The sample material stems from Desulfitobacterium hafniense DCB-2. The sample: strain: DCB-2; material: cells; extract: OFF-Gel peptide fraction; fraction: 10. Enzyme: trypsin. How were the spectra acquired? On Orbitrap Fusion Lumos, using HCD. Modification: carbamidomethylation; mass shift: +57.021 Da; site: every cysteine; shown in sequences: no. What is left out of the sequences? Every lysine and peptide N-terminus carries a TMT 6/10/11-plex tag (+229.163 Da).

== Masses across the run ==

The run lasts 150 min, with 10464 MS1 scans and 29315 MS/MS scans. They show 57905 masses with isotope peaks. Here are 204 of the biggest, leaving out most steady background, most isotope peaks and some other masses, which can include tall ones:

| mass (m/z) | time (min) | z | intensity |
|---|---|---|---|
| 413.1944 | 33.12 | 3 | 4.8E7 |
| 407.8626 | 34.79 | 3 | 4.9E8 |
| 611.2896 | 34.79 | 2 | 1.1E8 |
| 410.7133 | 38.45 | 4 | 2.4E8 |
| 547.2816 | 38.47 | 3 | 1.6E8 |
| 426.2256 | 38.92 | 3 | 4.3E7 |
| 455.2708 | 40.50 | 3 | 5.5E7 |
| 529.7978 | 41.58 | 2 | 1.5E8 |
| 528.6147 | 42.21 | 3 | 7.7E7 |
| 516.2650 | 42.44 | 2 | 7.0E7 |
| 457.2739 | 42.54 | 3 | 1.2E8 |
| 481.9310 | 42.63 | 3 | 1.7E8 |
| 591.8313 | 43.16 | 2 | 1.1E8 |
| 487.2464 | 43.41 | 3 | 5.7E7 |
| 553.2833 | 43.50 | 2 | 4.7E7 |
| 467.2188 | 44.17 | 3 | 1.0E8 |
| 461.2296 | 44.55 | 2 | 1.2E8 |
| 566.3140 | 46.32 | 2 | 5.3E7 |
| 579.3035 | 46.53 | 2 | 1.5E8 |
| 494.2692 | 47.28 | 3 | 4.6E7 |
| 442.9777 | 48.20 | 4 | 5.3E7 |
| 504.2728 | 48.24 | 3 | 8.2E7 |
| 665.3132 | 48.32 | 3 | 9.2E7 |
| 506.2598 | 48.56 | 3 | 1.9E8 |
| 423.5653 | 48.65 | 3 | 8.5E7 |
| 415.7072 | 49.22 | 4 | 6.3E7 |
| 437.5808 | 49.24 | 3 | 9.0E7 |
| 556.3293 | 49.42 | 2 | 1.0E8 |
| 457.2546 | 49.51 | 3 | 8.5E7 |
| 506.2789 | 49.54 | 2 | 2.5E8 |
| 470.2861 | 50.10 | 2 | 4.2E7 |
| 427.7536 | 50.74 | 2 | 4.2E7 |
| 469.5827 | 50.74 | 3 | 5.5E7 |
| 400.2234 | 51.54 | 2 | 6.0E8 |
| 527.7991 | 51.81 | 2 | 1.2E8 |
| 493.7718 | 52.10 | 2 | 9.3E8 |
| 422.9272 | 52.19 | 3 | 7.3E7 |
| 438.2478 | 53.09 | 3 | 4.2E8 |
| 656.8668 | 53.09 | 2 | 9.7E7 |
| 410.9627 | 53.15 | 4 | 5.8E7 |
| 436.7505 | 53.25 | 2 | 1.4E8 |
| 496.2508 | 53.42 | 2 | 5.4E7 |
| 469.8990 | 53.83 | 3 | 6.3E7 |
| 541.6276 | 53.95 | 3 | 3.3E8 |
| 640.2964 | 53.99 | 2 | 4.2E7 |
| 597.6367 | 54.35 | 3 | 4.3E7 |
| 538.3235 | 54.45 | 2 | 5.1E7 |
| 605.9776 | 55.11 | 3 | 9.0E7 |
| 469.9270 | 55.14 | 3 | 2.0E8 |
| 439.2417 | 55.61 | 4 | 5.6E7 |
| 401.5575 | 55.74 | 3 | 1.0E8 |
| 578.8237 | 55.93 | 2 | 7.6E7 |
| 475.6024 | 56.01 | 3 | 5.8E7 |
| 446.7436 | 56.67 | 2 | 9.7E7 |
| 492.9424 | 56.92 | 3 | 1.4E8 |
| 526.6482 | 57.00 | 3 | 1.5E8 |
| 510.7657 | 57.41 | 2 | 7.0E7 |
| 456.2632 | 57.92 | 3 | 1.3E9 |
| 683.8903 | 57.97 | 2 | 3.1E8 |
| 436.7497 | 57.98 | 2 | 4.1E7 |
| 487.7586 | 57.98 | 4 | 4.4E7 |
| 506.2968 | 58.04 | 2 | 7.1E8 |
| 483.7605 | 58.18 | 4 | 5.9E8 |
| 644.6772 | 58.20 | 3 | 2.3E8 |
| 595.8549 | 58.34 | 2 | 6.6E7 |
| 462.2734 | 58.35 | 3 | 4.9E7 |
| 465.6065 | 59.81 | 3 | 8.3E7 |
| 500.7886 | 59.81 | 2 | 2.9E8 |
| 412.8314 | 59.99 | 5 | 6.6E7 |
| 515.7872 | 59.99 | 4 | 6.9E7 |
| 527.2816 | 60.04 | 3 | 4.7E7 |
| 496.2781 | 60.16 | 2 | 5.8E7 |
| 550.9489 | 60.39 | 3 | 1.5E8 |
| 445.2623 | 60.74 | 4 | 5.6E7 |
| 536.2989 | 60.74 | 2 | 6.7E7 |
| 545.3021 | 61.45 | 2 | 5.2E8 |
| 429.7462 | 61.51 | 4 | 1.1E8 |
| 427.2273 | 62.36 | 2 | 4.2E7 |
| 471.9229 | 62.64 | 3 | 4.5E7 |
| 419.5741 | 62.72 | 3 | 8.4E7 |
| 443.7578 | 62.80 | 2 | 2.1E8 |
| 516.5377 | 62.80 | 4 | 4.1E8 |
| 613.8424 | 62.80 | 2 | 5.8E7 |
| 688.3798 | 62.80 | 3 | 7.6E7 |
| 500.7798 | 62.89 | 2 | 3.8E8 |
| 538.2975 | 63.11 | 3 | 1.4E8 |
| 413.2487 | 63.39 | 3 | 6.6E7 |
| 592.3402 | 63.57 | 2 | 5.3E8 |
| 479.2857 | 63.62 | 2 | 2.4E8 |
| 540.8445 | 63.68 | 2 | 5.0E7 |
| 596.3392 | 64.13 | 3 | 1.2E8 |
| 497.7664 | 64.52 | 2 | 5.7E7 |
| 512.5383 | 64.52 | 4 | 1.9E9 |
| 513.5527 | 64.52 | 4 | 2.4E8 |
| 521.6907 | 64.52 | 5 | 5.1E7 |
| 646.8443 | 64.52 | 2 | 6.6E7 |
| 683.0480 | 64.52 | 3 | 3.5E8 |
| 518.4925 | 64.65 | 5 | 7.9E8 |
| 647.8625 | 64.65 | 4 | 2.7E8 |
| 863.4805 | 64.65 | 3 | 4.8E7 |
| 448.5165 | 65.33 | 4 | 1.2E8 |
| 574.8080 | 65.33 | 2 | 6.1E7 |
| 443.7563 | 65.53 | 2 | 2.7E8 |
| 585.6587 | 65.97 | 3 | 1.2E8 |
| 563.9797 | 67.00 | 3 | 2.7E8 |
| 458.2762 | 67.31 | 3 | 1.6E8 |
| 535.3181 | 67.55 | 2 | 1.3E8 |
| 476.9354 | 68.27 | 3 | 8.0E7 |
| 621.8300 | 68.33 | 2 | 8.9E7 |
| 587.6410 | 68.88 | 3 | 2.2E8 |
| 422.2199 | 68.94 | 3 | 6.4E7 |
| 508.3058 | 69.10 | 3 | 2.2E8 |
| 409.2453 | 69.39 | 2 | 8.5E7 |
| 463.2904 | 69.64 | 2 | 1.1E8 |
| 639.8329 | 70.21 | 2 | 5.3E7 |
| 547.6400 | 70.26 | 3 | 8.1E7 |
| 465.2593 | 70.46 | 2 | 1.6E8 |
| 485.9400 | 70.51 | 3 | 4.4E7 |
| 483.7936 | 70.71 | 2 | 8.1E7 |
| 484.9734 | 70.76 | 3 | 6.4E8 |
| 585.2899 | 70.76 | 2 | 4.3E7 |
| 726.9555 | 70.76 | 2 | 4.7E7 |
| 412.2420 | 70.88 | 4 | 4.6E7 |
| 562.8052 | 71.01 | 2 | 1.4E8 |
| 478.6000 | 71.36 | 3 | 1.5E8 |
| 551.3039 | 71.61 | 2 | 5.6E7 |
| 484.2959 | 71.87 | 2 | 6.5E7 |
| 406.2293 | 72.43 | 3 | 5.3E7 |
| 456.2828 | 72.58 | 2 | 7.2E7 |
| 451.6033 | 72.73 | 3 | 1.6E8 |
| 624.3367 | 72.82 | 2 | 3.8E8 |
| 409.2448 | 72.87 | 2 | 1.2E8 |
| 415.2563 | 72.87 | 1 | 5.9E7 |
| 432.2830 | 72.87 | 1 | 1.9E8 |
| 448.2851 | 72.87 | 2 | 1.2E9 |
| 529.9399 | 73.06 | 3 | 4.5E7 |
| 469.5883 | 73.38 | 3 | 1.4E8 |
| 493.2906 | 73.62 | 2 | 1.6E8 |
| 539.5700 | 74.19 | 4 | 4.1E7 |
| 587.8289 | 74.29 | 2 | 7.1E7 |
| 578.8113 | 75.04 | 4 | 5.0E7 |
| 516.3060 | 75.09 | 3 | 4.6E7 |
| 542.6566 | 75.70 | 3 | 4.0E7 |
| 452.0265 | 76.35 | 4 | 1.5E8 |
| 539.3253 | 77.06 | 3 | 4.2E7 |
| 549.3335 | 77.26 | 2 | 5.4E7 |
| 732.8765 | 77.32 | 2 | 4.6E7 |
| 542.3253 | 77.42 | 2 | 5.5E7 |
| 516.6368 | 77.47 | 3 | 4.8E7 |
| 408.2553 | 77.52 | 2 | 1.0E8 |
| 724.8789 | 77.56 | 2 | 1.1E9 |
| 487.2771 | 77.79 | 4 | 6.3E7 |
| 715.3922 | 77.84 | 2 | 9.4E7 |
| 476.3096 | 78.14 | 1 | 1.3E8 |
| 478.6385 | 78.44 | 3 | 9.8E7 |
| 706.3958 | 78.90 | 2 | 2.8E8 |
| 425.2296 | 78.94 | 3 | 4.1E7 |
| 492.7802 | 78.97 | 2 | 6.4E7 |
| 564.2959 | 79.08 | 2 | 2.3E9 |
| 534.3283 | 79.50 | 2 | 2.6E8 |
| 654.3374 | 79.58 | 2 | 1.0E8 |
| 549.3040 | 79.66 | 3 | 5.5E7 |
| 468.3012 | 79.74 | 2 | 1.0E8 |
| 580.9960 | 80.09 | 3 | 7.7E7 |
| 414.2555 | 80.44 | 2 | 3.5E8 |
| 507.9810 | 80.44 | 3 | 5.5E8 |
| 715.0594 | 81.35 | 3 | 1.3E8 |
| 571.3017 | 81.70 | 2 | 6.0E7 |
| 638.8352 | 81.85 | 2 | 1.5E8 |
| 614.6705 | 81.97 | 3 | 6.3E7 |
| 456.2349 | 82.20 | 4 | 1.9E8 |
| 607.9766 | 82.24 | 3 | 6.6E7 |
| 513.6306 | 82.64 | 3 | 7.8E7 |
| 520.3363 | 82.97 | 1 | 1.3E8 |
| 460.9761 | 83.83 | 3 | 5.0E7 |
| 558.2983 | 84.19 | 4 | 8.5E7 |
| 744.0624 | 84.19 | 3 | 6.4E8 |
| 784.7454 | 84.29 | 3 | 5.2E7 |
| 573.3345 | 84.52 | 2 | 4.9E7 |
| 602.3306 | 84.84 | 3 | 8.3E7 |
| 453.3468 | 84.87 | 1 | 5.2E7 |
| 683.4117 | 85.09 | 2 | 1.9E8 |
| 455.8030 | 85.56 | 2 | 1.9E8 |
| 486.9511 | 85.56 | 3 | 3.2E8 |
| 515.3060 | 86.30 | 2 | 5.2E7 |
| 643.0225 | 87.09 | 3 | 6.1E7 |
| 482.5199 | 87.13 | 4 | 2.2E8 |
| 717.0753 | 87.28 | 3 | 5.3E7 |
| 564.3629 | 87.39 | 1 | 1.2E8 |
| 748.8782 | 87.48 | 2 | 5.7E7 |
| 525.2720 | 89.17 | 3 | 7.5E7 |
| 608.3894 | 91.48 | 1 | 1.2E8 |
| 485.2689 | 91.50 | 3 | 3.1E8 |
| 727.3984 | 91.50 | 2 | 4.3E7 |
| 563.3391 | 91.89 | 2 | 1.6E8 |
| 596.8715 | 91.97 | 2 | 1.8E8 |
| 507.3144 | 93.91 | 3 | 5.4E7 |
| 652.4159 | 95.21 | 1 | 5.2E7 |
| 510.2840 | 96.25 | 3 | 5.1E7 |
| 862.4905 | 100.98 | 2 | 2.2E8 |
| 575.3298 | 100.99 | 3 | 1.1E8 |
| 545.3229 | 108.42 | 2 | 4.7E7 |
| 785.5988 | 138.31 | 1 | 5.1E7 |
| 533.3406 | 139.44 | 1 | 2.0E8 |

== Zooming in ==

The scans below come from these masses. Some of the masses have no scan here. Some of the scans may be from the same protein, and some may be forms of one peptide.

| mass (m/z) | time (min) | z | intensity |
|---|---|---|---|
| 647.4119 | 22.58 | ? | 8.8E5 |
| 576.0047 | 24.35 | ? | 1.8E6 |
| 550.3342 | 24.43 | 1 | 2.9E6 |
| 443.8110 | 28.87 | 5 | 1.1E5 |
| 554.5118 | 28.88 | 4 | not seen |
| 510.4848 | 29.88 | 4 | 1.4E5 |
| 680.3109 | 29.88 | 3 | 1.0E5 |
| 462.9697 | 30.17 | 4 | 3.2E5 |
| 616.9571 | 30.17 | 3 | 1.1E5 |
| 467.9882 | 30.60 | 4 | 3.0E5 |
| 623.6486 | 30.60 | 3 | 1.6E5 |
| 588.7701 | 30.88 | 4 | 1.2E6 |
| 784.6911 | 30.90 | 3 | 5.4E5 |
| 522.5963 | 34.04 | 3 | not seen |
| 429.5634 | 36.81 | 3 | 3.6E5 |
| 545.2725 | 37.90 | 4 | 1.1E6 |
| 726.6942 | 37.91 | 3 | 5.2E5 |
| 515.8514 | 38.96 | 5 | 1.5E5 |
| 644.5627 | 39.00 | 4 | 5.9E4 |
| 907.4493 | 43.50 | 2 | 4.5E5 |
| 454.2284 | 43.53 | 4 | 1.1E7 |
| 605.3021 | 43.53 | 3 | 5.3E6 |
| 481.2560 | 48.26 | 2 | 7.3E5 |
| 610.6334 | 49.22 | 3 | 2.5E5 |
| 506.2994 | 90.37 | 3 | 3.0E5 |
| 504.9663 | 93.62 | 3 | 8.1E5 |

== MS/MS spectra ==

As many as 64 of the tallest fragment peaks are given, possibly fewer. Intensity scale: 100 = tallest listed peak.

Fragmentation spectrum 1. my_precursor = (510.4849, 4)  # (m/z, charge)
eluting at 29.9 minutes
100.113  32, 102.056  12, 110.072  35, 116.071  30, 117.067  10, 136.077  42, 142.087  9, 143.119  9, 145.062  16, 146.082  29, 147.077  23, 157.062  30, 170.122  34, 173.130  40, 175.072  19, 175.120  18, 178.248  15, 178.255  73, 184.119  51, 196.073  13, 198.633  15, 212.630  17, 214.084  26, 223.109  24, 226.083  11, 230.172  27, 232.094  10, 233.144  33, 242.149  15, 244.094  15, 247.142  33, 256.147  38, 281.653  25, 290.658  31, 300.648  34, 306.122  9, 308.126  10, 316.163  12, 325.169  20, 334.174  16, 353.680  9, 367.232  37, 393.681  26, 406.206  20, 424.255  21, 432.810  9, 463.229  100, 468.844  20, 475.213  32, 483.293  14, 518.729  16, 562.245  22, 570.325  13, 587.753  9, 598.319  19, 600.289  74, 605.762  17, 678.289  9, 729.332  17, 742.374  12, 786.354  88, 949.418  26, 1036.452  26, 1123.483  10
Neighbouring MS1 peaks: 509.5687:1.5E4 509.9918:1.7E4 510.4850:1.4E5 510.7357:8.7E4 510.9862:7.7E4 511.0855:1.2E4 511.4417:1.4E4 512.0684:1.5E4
Peaks accounted for: H immonium at 110.072, int. GS-CO at 117.067, Y immonium at 136.077, int. GS at 145.062, int. SS-CO at 147.077, int. SS-H2O at 157.062, int. SS at 175.072, y1 at 175.120, b1 2+ at 184.119, b2 2+ at 212.630, int. GSS-H2O at 214.084, whole tag at 230.172, int. GSS at 232.094, b3-H2O 2+ at 247.142, b3 2+ at 256.147, b4-H2O 2+ at 290.658, y6 2+ at 300.648, int. SYG at 308.126, b5-H2O 2+ at 334.174, b1 at 367.232, y8 2+ at 393.681, y4 at 406.206, b2 at 424.255, y5 at 463.229, y9 2+ at 475.213, a3 at 483.293, y10 2+ at 518.729, y11 2+ at 562.245, a4 at 570.325, b4 at 598.319, y6 at 600.289, y12 2+ at 605.762, y7 at 729.332, b6 at 742.374, y8 at 786.354, y9 at 949.418, y10 at 1036.452, y11 at 1123.483
Best hit: HGSSSGSSSSYGQ[Deamidated]HGSGSR 99%
Protein: Hornerin (HRNR, Q86YZ3, Homo sapiens), a common contaminant

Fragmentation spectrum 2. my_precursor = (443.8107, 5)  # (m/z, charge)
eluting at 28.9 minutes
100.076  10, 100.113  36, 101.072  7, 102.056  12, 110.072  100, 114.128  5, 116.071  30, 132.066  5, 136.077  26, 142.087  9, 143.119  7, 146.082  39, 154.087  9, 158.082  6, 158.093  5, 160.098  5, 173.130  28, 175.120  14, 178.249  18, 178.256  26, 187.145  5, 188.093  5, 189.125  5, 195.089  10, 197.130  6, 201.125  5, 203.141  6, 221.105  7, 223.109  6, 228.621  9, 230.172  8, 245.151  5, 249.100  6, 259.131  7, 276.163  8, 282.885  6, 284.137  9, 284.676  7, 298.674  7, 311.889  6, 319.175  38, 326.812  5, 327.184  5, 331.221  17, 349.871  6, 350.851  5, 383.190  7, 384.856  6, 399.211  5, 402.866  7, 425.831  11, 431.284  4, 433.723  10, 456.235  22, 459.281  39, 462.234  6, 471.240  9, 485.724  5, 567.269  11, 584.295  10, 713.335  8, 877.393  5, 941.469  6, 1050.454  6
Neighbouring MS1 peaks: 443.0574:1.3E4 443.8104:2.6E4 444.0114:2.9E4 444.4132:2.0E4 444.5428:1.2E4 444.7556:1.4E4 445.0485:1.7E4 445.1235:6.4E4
Peaks accounted for: Q immonium at 101.072, E immonium at 102.056, H immonium at 110.072, Y immonium at 136.077, y1-NH3 at 158.093, y1 at 175.120, int. HG at 195.089, y4 2+ at 228.621, whole tag at 230.172, y5-NH3 2+ at 284.137, b3 2+ at 298.674, y3 at 319.175, b4 2+ at 327.184, b1 at 331.221, b6 2+ at 399.211, a2 at 431.284, b7-H2O 2+ at 433.723, y4 at 456.235, b2 at 459.281, b8-H2O 2+ at 462.234, b8 2+ at 471.240, y5-NH3 at 567.269, y5 at 584.295, y6 at 713.335, b8 at 941.469
Best hit: TQHGSGSGHSSSYEQHGSR 99%
Protein: Hornerin (HRNR, Q86YZ3, Homo sapiens), a common contaminant

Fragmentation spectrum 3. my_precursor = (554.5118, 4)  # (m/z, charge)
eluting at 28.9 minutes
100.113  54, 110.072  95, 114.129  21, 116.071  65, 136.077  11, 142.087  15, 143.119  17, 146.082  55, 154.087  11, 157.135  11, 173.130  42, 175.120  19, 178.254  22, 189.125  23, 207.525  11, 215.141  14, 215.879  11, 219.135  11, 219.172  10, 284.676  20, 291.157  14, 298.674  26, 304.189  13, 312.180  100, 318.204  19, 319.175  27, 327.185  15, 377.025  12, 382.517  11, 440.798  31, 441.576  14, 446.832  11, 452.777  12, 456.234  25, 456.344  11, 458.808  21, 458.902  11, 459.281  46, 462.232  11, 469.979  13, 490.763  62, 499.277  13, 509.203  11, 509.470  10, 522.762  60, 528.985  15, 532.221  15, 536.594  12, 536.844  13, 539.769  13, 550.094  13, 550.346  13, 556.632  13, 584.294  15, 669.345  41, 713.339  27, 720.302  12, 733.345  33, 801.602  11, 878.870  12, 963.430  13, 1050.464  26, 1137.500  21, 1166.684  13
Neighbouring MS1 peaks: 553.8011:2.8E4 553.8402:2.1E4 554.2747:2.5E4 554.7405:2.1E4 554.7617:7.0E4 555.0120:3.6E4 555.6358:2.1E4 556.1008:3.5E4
Same neutral mass as scan 2, in a different charge state and at about the same time. Recurring here: scan 2's b2, b3 2+, b4 2+, y1, y3, y4, y5 and y6.
Peaks accounted for: H immonium at 110.072, Y immonium at 136.077, y1 at 175.120, b3 2+ at 298.674, y3 at 319.175, b4 2+ at 327.185, y4 at 456.234, b2 at 459.281, b8-H2O 2+ at 462.232, b9 2+ at 539.769, y5 at 584.294, y6 at 713.339, y17 2+ at 878.870, y8 at 963.430, y9 at 1050.464, y10 at 1137.500
Best hit: TQHGSGSGHSSSYEQHGSR 99%
Protein: Hornerin (HRNR, Q86YZ3, Homo sapiens), a common contaminant

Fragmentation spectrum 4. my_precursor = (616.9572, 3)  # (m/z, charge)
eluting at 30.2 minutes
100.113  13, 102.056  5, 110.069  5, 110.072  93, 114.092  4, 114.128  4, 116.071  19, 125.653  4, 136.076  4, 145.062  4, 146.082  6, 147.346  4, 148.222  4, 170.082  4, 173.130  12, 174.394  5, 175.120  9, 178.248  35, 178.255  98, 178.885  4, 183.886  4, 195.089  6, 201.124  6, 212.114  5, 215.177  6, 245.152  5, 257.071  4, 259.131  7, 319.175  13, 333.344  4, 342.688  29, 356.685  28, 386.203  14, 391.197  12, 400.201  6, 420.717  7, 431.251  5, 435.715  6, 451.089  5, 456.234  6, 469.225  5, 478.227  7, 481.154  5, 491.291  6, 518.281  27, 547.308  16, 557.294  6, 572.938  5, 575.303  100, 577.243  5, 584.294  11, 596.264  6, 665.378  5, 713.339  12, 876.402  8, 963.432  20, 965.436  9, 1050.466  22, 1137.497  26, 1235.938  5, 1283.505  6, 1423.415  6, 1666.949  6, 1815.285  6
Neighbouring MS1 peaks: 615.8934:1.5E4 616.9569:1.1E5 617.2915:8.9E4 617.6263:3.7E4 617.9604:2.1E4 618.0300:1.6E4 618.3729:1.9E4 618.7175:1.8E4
Relative to scan 2, this peptide measures about 366.17 Da lighter. Shared peaks include that scan's y1, y3, y4, y5 and y6. Moved by the same mass: scan 2's b8 to 575.303 (b5 here).
Peaks accounted for: E immonium at 102.056, H immonium at 110.072, Y immonium at 136.076, int. SG at 145.062, y1 at 175.120, int. GH at 195.089, y3 at 319.175, b6 2+ at 356.685, b7-H2O 2+ at 391.197, b7 2+ at 400.201, b3 at 431.251, y4 at 456.234, b9-H2O 2+ at 478.227, b4 at 518.281, a5 at 547.308, b5-H2O at 557.294, b5 at 575.303, y5 at 584.294, y6 at 713.339, y7 at 876.402, y8 at 963.432, y9 at 1050.466, y10 at 1137.497
Best hit: GSGSGHSSSYEQHGSR 99%
Protein: Hornerin (HRNR, Q86YZ3, Homo sapiens), a common contaminant

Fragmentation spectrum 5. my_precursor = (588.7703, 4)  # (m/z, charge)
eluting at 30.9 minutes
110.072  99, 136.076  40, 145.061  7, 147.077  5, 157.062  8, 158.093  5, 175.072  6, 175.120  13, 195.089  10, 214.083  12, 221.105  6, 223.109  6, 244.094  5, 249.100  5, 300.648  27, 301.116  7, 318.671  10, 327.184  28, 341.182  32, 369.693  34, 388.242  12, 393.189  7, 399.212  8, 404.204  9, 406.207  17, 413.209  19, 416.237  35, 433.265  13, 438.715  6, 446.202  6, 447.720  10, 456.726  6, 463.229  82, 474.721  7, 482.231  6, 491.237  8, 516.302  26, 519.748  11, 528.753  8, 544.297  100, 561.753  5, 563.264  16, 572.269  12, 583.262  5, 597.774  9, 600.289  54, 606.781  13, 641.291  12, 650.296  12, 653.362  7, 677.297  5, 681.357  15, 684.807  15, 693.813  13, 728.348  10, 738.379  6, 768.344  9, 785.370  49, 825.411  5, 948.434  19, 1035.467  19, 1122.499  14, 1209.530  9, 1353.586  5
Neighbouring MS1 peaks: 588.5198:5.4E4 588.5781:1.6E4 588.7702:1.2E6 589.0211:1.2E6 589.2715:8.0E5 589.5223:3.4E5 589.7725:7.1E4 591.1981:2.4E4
Against scan 1, this peptide measures about 313.14 Da heavier. Shared peaks include that scan's y1, y4, y5, y6 and y6 2+.
Peaks accounted for: H immonium at 110.072, Y immonium at 136.076, int. GS at 145.061, int. SS-CO at 147.077, int. SS-H2O at 157.062, y1-NH3 at 158.093, int. SS at 175.072, y1 at 175.120, int. HG at 195.089, y6 2+ at 300.648, b4 2+ at 341.182, b5 2+ at 369.693, a2 at 388.242, y8 2+ at 393.189, b6-H2O 2+ at 404.204, y4 at 406.207, b6 2+ at 413.209, b2 at 416.237, y5-NH3 at 446.202, b7-H2O 2+ at 447.720, b7 2+ at 456.726, y5 at 463.229, y9 2+ at 474.721, b8-H2O 2+ at 491.237, a3 at 516.302, b9-H2O 2+ at 519.748, b9 2+ at 528.753, b3 at 544.297, y11 2+ at 561.753, b10-H2O 2+ at 563.264, b10 2+ at 572.269, y6-NH3 at 583.262, y6 at 600.289, b11-H2O 2+ at 606.781, b12-H2O 2+ at 650.296, a4 at 653.362, y14 2+ at 677.297, b4 at 681.357, b13-H2O 2+ at 693.813, y7 at 728.348, b5 at 738.379, y8-NH3 at 768.344, y8 at 785.370, b6 at 825.411, y9 at 948.434, y10 at 1035.467, y11 at 1122.499, y12 at 1209.530, y14 at 1353.586
Best hit: GEQHGSSSGSSSSYGQHGSGSR 99%
Protein: Hornerin (HRNR, Q86YZ3, Homo sapiens), a common contaminant

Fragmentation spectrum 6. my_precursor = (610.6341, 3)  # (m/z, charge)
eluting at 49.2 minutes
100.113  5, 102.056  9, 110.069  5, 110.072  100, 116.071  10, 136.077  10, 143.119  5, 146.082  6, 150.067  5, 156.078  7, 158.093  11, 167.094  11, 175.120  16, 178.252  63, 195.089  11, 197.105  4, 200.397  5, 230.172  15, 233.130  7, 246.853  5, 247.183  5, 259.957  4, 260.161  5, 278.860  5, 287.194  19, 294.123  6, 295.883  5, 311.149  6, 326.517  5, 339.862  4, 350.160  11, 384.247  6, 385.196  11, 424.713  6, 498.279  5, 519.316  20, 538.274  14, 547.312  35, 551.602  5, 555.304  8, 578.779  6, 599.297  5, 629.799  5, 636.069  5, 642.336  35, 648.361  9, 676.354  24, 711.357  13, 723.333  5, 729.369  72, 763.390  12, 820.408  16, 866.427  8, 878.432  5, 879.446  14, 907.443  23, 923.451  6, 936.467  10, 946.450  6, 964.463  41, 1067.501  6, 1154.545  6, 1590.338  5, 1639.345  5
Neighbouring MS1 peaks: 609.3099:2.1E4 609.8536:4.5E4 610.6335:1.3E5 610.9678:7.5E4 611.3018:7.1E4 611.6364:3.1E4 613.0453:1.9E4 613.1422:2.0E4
Peaks accounted for: E immonium at 102.056, H immonium at 110.072, Y immonium at 136.077, y2-NH3 2+ at 156.078, y1-NH3 at 158.093, int. GH-CO at 167.094, y1 at 175.120, int. GH at 195.089, whole tag at 230.172, b1 at 287.194, y2-NH3 at 311.149, b2 at 384.247, y3 at 385.196, y8-H2O 2+ at 424.713, y4 at 498.279, a3 at 519.316, y5-NH3 at 538.274, b3 at 547.312, y5 at 555.304, y6 at 642.336, a4 at 648.361, b4 at 676.354, y7-H2O at 711.357, y7 at 729.369, b5 at 763.390, b6 at 820.408, y8 at 866.427, a7 at 879.446, b7 at 907.443, y9 at 923.451, a8 at 936.467, b8-H2O at 946.450, b8 at 964.463, y11 at 1067.501, y12 at 1154.545
Best hit: GPYESGSGHSSGLGH[Oxidation]R 75%
Protein: Hornerin (HRNR, Q86YZ3, Homo sapiens), a common contaminant, if the peptide is right

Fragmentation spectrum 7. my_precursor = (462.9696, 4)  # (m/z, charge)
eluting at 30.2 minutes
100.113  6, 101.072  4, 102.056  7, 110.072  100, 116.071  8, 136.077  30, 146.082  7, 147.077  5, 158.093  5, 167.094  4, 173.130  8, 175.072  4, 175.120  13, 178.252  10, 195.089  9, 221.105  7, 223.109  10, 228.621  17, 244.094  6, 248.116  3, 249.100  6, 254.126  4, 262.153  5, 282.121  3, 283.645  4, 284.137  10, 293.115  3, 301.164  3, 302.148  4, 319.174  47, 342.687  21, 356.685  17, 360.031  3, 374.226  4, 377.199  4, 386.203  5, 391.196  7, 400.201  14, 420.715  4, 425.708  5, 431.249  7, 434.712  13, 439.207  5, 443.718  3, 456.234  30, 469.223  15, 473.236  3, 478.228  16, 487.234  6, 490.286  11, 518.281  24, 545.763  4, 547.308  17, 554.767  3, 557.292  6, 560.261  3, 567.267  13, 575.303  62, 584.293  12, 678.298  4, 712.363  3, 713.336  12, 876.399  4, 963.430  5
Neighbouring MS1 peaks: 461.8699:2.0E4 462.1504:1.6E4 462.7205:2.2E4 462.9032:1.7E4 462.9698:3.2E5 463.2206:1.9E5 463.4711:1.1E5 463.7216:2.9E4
The same neutral mass as scan 4, in a different charge state and at about the same time. The peaks in common include that scan's b7 2+, y1, y3, y4, y5, y6, y7 and y8.
Peaks accounted for: Q immonium at 101.072, E immonium at 102.056, H immonium at 110.072, Y immonium at 136.077, int. SS-CO at 147.077, y1-NH3 at 158.093, int. GH-CO at 167.094, int. SS at 175.072, y1 at 175.120, int. GH at 195.089, y4 2+ at 228.621, y2 at 262.153, int. SGH at 282.121, y5-H2O 2+ at 283.645, y5-NH3 2+ at 284.137, int. YE at 293.115, y3-H2O at 301.164, y3-NH3 at 302.148, y3 at 319.174, b6 2+ at 356.685, b2 at 374.226, b7-H2O 2+ at 391.196, b7 2+ at 400.201, b3 at 431.249, b8-H2O 2+ at 434.712, y4-NH3 at 439.207, b8 2+ at 443.718, y4 at 456.234, b9-H2O 2+ at 478.228, b9 2+ at 487.234, a4 at 490.286, b4 at 518.281, a5 at 547.308, b5-H2O at 557.292, y5-NH3 at 567.267, b5 at 575.303, y5 at 584.293, b6 at 712.363, y6 at 713.336, y7 at 876.399, y8 at 963.430
Best hit: GSGSGHSSSYEQHGSR 99%
Protein: Hornerin (HRNR, Q86YZ3, Homo sapiens), a common contaminant

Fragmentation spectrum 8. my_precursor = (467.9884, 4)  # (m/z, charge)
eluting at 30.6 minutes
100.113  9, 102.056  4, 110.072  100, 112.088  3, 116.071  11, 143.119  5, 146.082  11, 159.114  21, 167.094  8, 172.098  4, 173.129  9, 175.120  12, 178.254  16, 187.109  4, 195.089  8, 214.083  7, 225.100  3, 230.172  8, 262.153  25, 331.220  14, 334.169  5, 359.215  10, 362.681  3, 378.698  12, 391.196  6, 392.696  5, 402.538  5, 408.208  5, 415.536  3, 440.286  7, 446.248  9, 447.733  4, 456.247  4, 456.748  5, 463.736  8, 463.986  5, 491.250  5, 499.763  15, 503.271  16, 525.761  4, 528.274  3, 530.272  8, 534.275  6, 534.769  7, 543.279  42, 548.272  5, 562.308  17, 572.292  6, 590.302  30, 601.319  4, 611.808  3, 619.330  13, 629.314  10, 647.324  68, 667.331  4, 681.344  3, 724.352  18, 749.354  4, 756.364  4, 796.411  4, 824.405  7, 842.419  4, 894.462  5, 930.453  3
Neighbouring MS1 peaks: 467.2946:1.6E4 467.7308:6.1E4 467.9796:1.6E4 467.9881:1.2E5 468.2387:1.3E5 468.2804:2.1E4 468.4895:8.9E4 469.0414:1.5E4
Peaks accounted for: E immonium at 102.056, H immonium at 110.072, R-NH3 immonium at 112.088, int. GH-CO at 167.094, y1 at 175.120, int. GH at 195.089, int. HS at 225.100, whole tag at 230.172, y2 at 262.153, a1 at 331.220, y5-NH3 2+ at 334.169, b1 at 359.215, y6-NH3 2+ at 362.681, y3 at 391.196, b6 2+ at 392.696, y11 3+ at 408.208, b2 at 446.248, y8-NH3 2+ at 447.733, y8 2+ at 456.247, precursor-NH3 4+ at 463.736, precursor-NH3 4+ iso1 at 463.986, y9-NH3 2+ at 491.250, y9 2+ at 499.763, b3 at 503.271, y4-NH3 at 530.272, y10-H2O 2+ at 534.275, y10-NH3 2+ at 534.769, y10 2+ at 543.279, a4 at 562.308, b4-H2O at 572.292, b4 at 590.302, y11 2+ at 611.808, a5 at 619.330, b5-H2O at 629.314, b5 at 647.324, y5-NH3 at 667.331, y6-NH3 at 724.352, y8-NH3 at 894.462
Best hit: ESGSGHSSGLGHRESR 99%
Protein: Hornerin (HRNR, Q86YZ3, Homo sapiens), a common contaminant

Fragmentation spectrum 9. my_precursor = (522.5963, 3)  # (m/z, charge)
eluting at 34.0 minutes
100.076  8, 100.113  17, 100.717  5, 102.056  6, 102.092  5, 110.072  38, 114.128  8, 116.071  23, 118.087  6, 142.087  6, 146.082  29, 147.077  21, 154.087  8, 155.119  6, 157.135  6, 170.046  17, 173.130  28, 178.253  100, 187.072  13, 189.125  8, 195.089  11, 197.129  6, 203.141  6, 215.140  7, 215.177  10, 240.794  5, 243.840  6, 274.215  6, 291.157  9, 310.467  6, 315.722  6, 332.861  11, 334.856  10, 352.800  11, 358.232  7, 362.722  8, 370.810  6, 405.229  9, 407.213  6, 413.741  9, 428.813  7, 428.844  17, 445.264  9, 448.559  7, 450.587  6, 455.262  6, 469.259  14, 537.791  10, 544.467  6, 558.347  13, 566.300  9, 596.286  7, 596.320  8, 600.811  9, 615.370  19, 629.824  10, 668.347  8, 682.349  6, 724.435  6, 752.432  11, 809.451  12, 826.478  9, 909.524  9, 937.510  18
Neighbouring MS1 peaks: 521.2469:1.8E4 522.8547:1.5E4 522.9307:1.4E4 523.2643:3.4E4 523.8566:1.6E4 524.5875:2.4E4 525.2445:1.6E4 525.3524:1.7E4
Peaks accounted for: H immonium at 110.072, y1 at 147.077, y2-NH3 at 187.072, b1 at 358.232, b6 2+ at 405.229, b2 at 445.264, b7 2+ at 469.259, b8 2+ at 537.791, b3 at 558.347, b9 2+ at 566.300, b10-H2O 2+ at 600.811, b4 at 615.370, a5 at 724.435, b5 at 752.432, b6 at 809.451, b7 at 937.510
Best hit: QSLGHGQHGSGSGQ 99%
Protein: Hornerin (HRNR, Q86YZ3, Homo sapiens), a common contaminant

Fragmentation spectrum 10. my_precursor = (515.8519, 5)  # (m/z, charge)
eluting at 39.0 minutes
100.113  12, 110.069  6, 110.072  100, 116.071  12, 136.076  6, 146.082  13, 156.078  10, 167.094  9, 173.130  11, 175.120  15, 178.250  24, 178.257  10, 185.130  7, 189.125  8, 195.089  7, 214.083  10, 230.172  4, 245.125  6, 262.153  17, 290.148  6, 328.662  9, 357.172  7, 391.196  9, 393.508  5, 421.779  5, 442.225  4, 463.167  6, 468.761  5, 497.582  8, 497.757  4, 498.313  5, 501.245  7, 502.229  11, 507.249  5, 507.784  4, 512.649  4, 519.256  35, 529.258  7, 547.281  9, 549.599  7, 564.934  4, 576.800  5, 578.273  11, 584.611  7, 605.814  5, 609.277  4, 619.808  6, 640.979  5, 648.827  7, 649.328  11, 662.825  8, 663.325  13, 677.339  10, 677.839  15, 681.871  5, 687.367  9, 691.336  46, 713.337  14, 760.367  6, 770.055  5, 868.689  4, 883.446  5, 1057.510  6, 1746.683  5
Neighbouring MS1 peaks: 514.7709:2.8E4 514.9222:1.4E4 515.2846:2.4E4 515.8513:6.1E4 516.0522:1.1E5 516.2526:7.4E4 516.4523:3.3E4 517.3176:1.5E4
Peaks accounted for: H immonium at 110.072, Y immonium at 136.076, int. GH-CO at 167.094, y1 at 175.120, int. GH at 195.089, whole tag at 230.172, y2-NH3 at 245.125, y2 at 262.153, y5 2+ at 328.662, y6 2+ at 357.172, y3 at 391.196, y8 2+ at 442.225, y4-H2O at 501.245, y4-NH3 at 502.229, y4 at 519.256, y10 2+ at 529.258, b8 2+ at 547.281, b15 3+ at 564.934, b11 2+ at 662.825, b5-NH3 at 687.367, b12 2+ at 691.336, y6 at 713.337, y8 at 883.446, y10 at 1057.510
Best hit: SSSRGPYESGSGHSSGLGHQESR 99%
Protein: Hornerin (HRNR, Q86YZ3, Homo sapiens), a common contaminant

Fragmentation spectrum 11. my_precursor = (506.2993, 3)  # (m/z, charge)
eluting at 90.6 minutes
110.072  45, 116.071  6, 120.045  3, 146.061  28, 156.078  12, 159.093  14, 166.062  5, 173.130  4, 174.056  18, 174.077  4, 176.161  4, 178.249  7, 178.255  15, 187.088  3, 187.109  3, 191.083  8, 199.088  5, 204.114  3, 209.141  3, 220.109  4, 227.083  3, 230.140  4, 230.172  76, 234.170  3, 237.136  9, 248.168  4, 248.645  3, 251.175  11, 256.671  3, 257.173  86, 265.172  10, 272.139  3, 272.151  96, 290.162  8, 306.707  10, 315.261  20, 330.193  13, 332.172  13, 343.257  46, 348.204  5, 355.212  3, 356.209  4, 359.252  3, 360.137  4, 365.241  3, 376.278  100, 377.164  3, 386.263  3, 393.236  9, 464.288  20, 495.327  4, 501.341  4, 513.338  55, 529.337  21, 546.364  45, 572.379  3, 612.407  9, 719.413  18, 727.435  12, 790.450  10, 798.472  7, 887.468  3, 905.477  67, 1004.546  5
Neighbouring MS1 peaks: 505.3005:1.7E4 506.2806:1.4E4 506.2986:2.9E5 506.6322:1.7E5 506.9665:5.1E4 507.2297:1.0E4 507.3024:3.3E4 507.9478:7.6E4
Peaks accounted for: H immonium at 110.072, W immonium at 159.093, int. VH-CO at 209.141, whole tag at 230.172, int. VH at 237.136, y2 2+ at 257.173, y3 2+ at 306.707, a1 at 315.261, b1 at 343.257, y4-H2O 2+ at 355.212, y1-NH3 at 359.252, y1 at 376.278, int. WW[Trp->Kynurenin] at 377.164, y2-H2O at 495.327, a2 at 501.341, y2 at 513.338, b2 at 529.337, y3 at 612.407, b3 at 719.413, y4 at 727.435, b4 at 790.450, y5 at 798.472, b5-H2O at 887.468, b5 at 905.477, b6 at 1004.546
Best hit: IWW[Trp->Kynurenin]ADVHK 90%
Protein: Transcriptional regulator, XRE family (Dhaf_0242, B8G0P1)

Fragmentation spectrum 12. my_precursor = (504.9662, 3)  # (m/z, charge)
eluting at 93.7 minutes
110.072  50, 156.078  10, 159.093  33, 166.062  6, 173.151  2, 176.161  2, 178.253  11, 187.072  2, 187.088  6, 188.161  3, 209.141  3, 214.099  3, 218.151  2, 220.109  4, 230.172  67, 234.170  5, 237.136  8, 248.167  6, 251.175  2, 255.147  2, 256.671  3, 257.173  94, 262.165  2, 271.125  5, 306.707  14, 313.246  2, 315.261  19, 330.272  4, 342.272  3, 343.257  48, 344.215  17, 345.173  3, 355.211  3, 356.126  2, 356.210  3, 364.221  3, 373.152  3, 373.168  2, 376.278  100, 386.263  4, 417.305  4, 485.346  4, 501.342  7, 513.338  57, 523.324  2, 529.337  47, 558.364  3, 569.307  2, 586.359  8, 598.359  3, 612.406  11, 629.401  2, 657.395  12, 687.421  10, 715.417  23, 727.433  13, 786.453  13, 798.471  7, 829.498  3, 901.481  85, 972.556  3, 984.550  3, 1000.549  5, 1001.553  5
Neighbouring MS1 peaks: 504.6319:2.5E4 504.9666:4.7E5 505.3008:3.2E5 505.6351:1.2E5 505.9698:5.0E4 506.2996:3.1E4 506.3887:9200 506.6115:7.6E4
Against scan 11, this peptide measures about 4.00 Da lighter. Shared peaks include scan 11's b2, y1, y2, y2 2+, y3, y3 2+, y4 and y5. Moved by the same mass: that scan's b3 to 715.417, b4 to 786.453, b5 to 901.481, b6 to 1000.549.
Peaks accounted for: H immonium at 110.072, W immonium at 159.093, int. AD at 187.072, int. VH-CO at 209.141, whole tag at 230.172, int. VH at 237.136, y2 2+ at 257.173, y3 2+ at 306.707, a1 at 315.261, b1 at 343.257, int. WW-CO at 345.173, y4-H2O 2+ at 355.211, y4 2+ at 364.221, int. WAD at 373.152, int. WW at 373.168, y1 at 376.278, a2 at 501.342, y2 at 513.338, b2 at 529.337, b7 2+ at 569.307, y3 at 612.406, a3 at 687.421, b3 at 715.417, y4 at 727.433, b4 at 786.453, y5 at 798.471, b5 at 901.481, a6 at 972.556, y6 at 984.550, b6 at 1000.549, b6 iso1 at 1001.553
Best hit: IWWADVHK 99%
Protein: Transcriptional regulator, XRE family (Dhaf_0242, B8G0P1)

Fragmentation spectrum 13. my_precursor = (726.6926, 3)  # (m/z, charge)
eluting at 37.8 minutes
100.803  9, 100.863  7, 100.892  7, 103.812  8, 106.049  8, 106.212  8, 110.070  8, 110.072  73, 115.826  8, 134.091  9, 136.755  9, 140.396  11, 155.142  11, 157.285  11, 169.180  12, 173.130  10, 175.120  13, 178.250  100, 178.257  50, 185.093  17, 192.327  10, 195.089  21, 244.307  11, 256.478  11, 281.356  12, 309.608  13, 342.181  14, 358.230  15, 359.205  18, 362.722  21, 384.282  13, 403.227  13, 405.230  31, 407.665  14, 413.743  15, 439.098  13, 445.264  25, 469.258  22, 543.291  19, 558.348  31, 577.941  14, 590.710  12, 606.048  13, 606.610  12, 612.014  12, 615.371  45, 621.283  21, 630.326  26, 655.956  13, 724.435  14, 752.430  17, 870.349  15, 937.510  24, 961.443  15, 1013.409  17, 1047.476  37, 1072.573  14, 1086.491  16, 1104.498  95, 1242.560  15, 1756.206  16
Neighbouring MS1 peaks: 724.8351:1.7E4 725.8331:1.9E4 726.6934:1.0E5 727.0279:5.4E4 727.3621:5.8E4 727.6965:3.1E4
Against scan 9, this peptide measures about 612.29 Da heavier. Recurring here: that scan's b1, b2, b3, b4, b5, b6 2+, b7 and b7 2+.
Peaks accounted for: H immonium at 110.072, y1 at 175.120, int. SP at 185.093, int. GH at 195.089, y3-NH3 at 342.181, b1 at 358.230, y3 at 359.205, b6 2+ at 405.230, b2 at 445.264, b7 2+ at 469.258, y5 at 543.291, b3 at 558.348, b4 at 615.371, y13 2+ at 621.283, y6 at 630.326, a5 at 724.435, b5 at 752.430, b7 at 937.510, y11 at 1047.476, y12-H2O at 1086.491, y12 at 1104.498
Best hit: QSLGHGQHGSGSGQ[Deamidated]SPSPSR 95%
Protein: Hornerin (HRNR, Q86YZ3, Homo sapiens), a common contaminant

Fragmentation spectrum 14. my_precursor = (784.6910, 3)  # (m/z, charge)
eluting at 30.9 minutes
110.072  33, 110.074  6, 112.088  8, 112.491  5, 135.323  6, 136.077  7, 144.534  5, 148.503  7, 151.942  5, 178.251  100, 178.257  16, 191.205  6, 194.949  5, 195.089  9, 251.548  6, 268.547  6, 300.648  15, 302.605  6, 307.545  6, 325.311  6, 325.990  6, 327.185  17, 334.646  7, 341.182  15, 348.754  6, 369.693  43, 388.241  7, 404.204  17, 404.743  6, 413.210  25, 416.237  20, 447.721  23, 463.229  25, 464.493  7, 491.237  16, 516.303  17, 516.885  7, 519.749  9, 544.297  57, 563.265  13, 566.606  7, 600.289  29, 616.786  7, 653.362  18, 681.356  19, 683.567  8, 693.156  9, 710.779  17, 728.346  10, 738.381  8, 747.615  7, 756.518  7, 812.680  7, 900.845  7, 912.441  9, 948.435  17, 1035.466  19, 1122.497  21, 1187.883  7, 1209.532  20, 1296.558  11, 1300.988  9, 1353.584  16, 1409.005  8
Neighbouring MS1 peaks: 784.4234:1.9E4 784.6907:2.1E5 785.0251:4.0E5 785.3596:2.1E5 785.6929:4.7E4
Same neutral mass as scan 5, in a different charge state and at about the same time. Shared peaks include scan 5's y6, y6 2+, y7, y9, y10, y11, y12 and y14.
Peaks accounted for: H immonium at 110.072, R-NH3 immonium at 112.088, Y immonium at 136.077, int. HG at 195.089, y6 2+ at 300.648, b4 2+ at 341.182, b5 2+ at 369.693, a2 at 388.241, b6-H2O 2+ at 404.204, b6 2+ at 413.210, b2 at 416.237, b7-H2O 2+ at 447.721, y5 at 463.229, b8-H2O 2+ at 491.237, a3 at 516.303, b9-H2O 2+ at 519.749, b3 at 544.297, b10-H2O 2+ at 563.265, y6 at 600.289, a4 at 653.362, b4 at 681.356, y7 at 728.346, b5 at 738.381, b7 at 912.441, y9 at 948.435, y10 at 1035.466, y11 at 1122.497, y12 at 1209.532, y13 at 1296.558, y14 at 1353.584
Best hit: GEQHGSSSGSSSSYGQHGSGSR 99%
Protein: Hornerin (HRNR, Q86YZ3, Homo sapiens), a common contaminant

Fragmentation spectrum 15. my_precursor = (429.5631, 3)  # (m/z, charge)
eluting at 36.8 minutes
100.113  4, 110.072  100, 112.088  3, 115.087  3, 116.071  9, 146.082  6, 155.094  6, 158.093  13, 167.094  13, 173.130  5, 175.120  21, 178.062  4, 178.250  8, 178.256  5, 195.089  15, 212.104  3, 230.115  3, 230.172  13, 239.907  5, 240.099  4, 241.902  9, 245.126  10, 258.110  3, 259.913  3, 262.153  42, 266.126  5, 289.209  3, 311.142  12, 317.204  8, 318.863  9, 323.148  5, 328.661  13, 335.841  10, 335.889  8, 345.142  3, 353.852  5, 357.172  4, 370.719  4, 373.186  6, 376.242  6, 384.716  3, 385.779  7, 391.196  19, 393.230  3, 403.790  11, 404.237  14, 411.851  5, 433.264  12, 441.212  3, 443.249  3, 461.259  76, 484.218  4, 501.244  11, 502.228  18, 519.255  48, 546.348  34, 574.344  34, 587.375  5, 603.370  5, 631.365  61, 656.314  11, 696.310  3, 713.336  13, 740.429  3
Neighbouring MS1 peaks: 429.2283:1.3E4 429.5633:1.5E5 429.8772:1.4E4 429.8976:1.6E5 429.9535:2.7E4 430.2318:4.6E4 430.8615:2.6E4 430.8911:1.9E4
Compared with scan 10, the neutral mass is about 1288.56 Da lighter. Recurring here: scan 10's y1, y2, y3, y4, y5 2+, y6 and y6 2+.
Peaks accounted for: H immonium at 110.072, R-NH3 immonium at 112.088, y1-NH3 at 158.093, int. GH-CO at 167.094, y1 at 175.120, int. GH at 195.089, int. QE-CO at 230.115, whole tag at 230.172, int. QE-H2O at 240.099, y2-NH3 at 245.126, int. QE at 258.110, y2 at 262.153, int. HQ at 266.126, a1 at 289.209, b1 at 317.204, int. GHQ at 323.148, y5 2+ at 328.661, int. QES at 345.142, y6 2+ at 357.172, y3-H2O at 373.186, a2 at 376.242, b6 2+ at 384.716, y3 at 391.196, b2 at 404.237, a3 at 433.264, b3-H2O at 443.249, b3 at 461.259, y4-H2O at 501.244, y4-NH3 at 502.228, y4 at 519.255, a4 at 546.348, b4 at 574.344, a5 at 603.370, b5 at 631.365, y5 at 656.314, y6-NH3 at 696.310, y6 at 713.336
Best hit: SSGLGHQESR 99%
Protein: Hornerin (HRNR, Q86YZ3, Homo sapiens), a common contaminant

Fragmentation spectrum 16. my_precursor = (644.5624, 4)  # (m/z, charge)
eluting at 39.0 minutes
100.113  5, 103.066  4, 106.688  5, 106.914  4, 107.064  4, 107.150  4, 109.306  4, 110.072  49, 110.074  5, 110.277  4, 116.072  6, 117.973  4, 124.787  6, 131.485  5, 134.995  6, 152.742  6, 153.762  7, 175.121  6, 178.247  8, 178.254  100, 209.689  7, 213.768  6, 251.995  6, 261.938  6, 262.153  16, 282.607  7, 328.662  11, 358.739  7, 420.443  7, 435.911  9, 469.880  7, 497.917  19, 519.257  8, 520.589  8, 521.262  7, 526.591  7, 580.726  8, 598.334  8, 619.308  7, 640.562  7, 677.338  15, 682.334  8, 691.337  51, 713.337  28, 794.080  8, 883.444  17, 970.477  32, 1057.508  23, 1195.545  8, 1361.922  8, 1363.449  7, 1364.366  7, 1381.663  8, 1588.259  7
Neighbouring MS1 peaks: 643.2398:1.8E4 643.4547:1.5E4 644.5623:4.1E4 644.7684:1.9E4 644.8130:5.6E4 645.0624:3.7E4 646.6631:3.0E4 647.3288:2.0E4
Same neutral mass as scan 10, at another charge and at about the same time. The peaks in common include that scan's b12 2+, y1, y2, y4, y5 2+, y6, y8 and y10.
Peaks accounted for: H immonium at 110.072, y1 at 175.121, y2 at 262.153, y5 2+ at 328.662, y4 at 519.257, b10 2+ at 619.308, b12-H2O 2+ at 682.334, b12 2+ at 691.337, y6 at 713.337, y8 at 883.444, y9 at 970.477, y10 at 1057.508, b12 at 1381.663
Best hit: SSSRGPYESGSGHSSGLGHQESR 90%
Protein: Hornerin (HRNR, Q86YZ3, Homo sapiens), a common contaminant

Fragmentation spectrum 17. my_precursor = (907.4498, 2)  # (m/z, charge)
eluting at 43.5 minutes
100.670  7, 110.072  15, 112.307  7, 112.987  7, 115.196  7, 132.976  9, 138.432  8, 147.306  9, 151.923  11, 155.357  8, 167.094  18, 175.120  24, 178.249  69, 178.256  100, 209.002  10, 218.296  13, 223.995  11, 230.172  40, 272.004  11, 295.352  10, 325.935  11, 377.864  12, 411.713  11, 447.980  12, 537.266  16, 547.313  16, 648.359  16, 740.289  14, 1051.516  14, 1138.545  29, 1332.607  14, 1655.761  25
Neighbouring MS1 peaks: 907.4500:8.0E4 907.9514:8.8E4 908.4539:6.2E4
Peaks accounted for: H immonium at 110.072, y1 at 175.120, whole tag at 230.172, b3 at 547.313, y11 at 1051.516, y12 at 1138.545, b12 at 1332.607
Best hit: GPYESGSGHSSGLGHR 90%
Protein: Hornerin (HRNR, Q86YZ3, Homo sapiens), a common contaminant

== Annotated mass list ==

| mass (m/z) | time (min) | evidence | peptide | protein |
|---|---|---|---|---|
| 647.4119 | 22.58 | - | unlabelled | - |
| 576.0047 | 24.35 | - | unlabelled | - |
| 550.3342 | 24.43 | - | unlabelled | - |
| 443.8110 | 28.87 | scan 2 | TQHGSGSGHSSSYEQHGSR | HRNR of Homo sapiens, a contaminant |
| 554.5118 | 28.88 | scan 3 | TQHGSGSGHSSSYEQHGSR | HRNR of Homo sapiens, a contaminant |
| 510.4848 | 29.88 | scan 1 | HGSSSGSSSSYGQ[Deamidated]HGSGSR | HRNR of Homo sapiens, a contaminant |
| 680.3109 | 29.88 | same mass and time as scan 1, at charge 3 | HGSSSGSSSSYGQ[Deamidated]HGSGSR | HRNR of Homo sapiens, a contaminant |
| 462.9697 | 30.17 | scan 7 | GSGSGHSSSYEQHGSR | HRNR of Homo sapiens, a contaminant |
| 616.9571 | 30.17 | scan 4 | GSGSGHSSSYEQHGSR | HRNR of Homo sapiens, a contaminant |
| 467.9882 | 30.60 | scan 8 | ESGSGHSSGLGHRESR | HRNR of Homo sapiens, a contaminant |
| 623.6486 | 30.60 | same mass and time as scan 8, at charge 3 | ESGSGHSSGLGHRESR | HRNR of Homo sapiens, a contaminant |
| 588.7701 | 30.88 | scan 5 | GEQHGSSSGSSSSYGQHGSGSR | HRNR of Homo sapiens, a contaminant |
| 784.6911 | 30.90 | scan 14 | GEQHGSSSGSSSSYGQHGSGSR | HRNR of Homo sapiens, a contaminant |
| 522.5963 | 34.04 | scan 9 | QSLGHGQHGSGSGQ | HRNR of Homo sapiens, a contaminant |
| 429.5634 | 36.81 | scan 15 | SSGLGHQESR | HRNR of Homo sapiens, a contaminant |
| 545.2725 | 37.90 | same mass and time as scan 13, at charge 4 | QSLGHGQHGSGSGQ[Deamidated]SPSPSR | HRNR of Homo sapiens, a contaminant |
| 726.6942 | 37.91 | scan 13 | QSLGHGQHGSGSGQ[Deamidated]SPSPSR | HRNR of Homo sapiens, a contaminant |
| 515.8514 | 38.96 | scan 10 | SSSRGPYESGSGHSSGLGHQESR | HRNR of Homo sapiens, a contaminant |
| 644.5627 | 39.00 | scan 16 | SSSRGPYESGSGHSSGLGHQESR | HRNR of Homo sapiens, a contaminant |
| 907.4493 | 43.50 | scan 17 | GPYESGSGHSSGLGHR | HRNR of Homo sapiens, a contaminant |
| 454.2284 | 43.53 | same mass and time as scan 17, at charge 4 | GPYESGSGHSSGLGHR | HRNR of Homo sapiens, a contaminant |
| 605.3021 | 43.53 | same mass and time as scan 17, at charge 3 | GPYESGSGHSSGLGHR | HRNR of Homo sapiens, a contaminant |
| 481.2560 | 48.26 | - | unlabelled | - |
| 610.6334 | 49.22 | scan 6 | GPYESGSGHSSGLGH[Oxidation]R (uncertain) | HRNR of Homo sapiens, a contaminant, if the peptide is right |
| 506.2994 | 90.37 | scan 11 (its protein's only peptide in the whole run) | IWW[Trp->Kynurenin]ADVHK | Transcriptional regulator, XRE family (B8G0P1) (rests on one peptide) |
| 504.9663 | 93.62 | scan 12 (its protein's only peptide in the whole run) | IWWADVHK | Transcriptional regulator, XRE family (B8G0P1) (rests on one peptide) |

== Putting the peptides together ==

- Scans 1, 2, 3, 4, 5, 7, 8, 9, 10, 13, 14, 15, 16 and 17: 10 peptides of Hornerin (HRNR, Q86YZ3, Homo sapiens), a common contaminant. These scans cover residues 568-590, 945-963, 973-1011, 1038-1056 and 1910-1931 of its 2850 residues. Scan 6 may belong here too.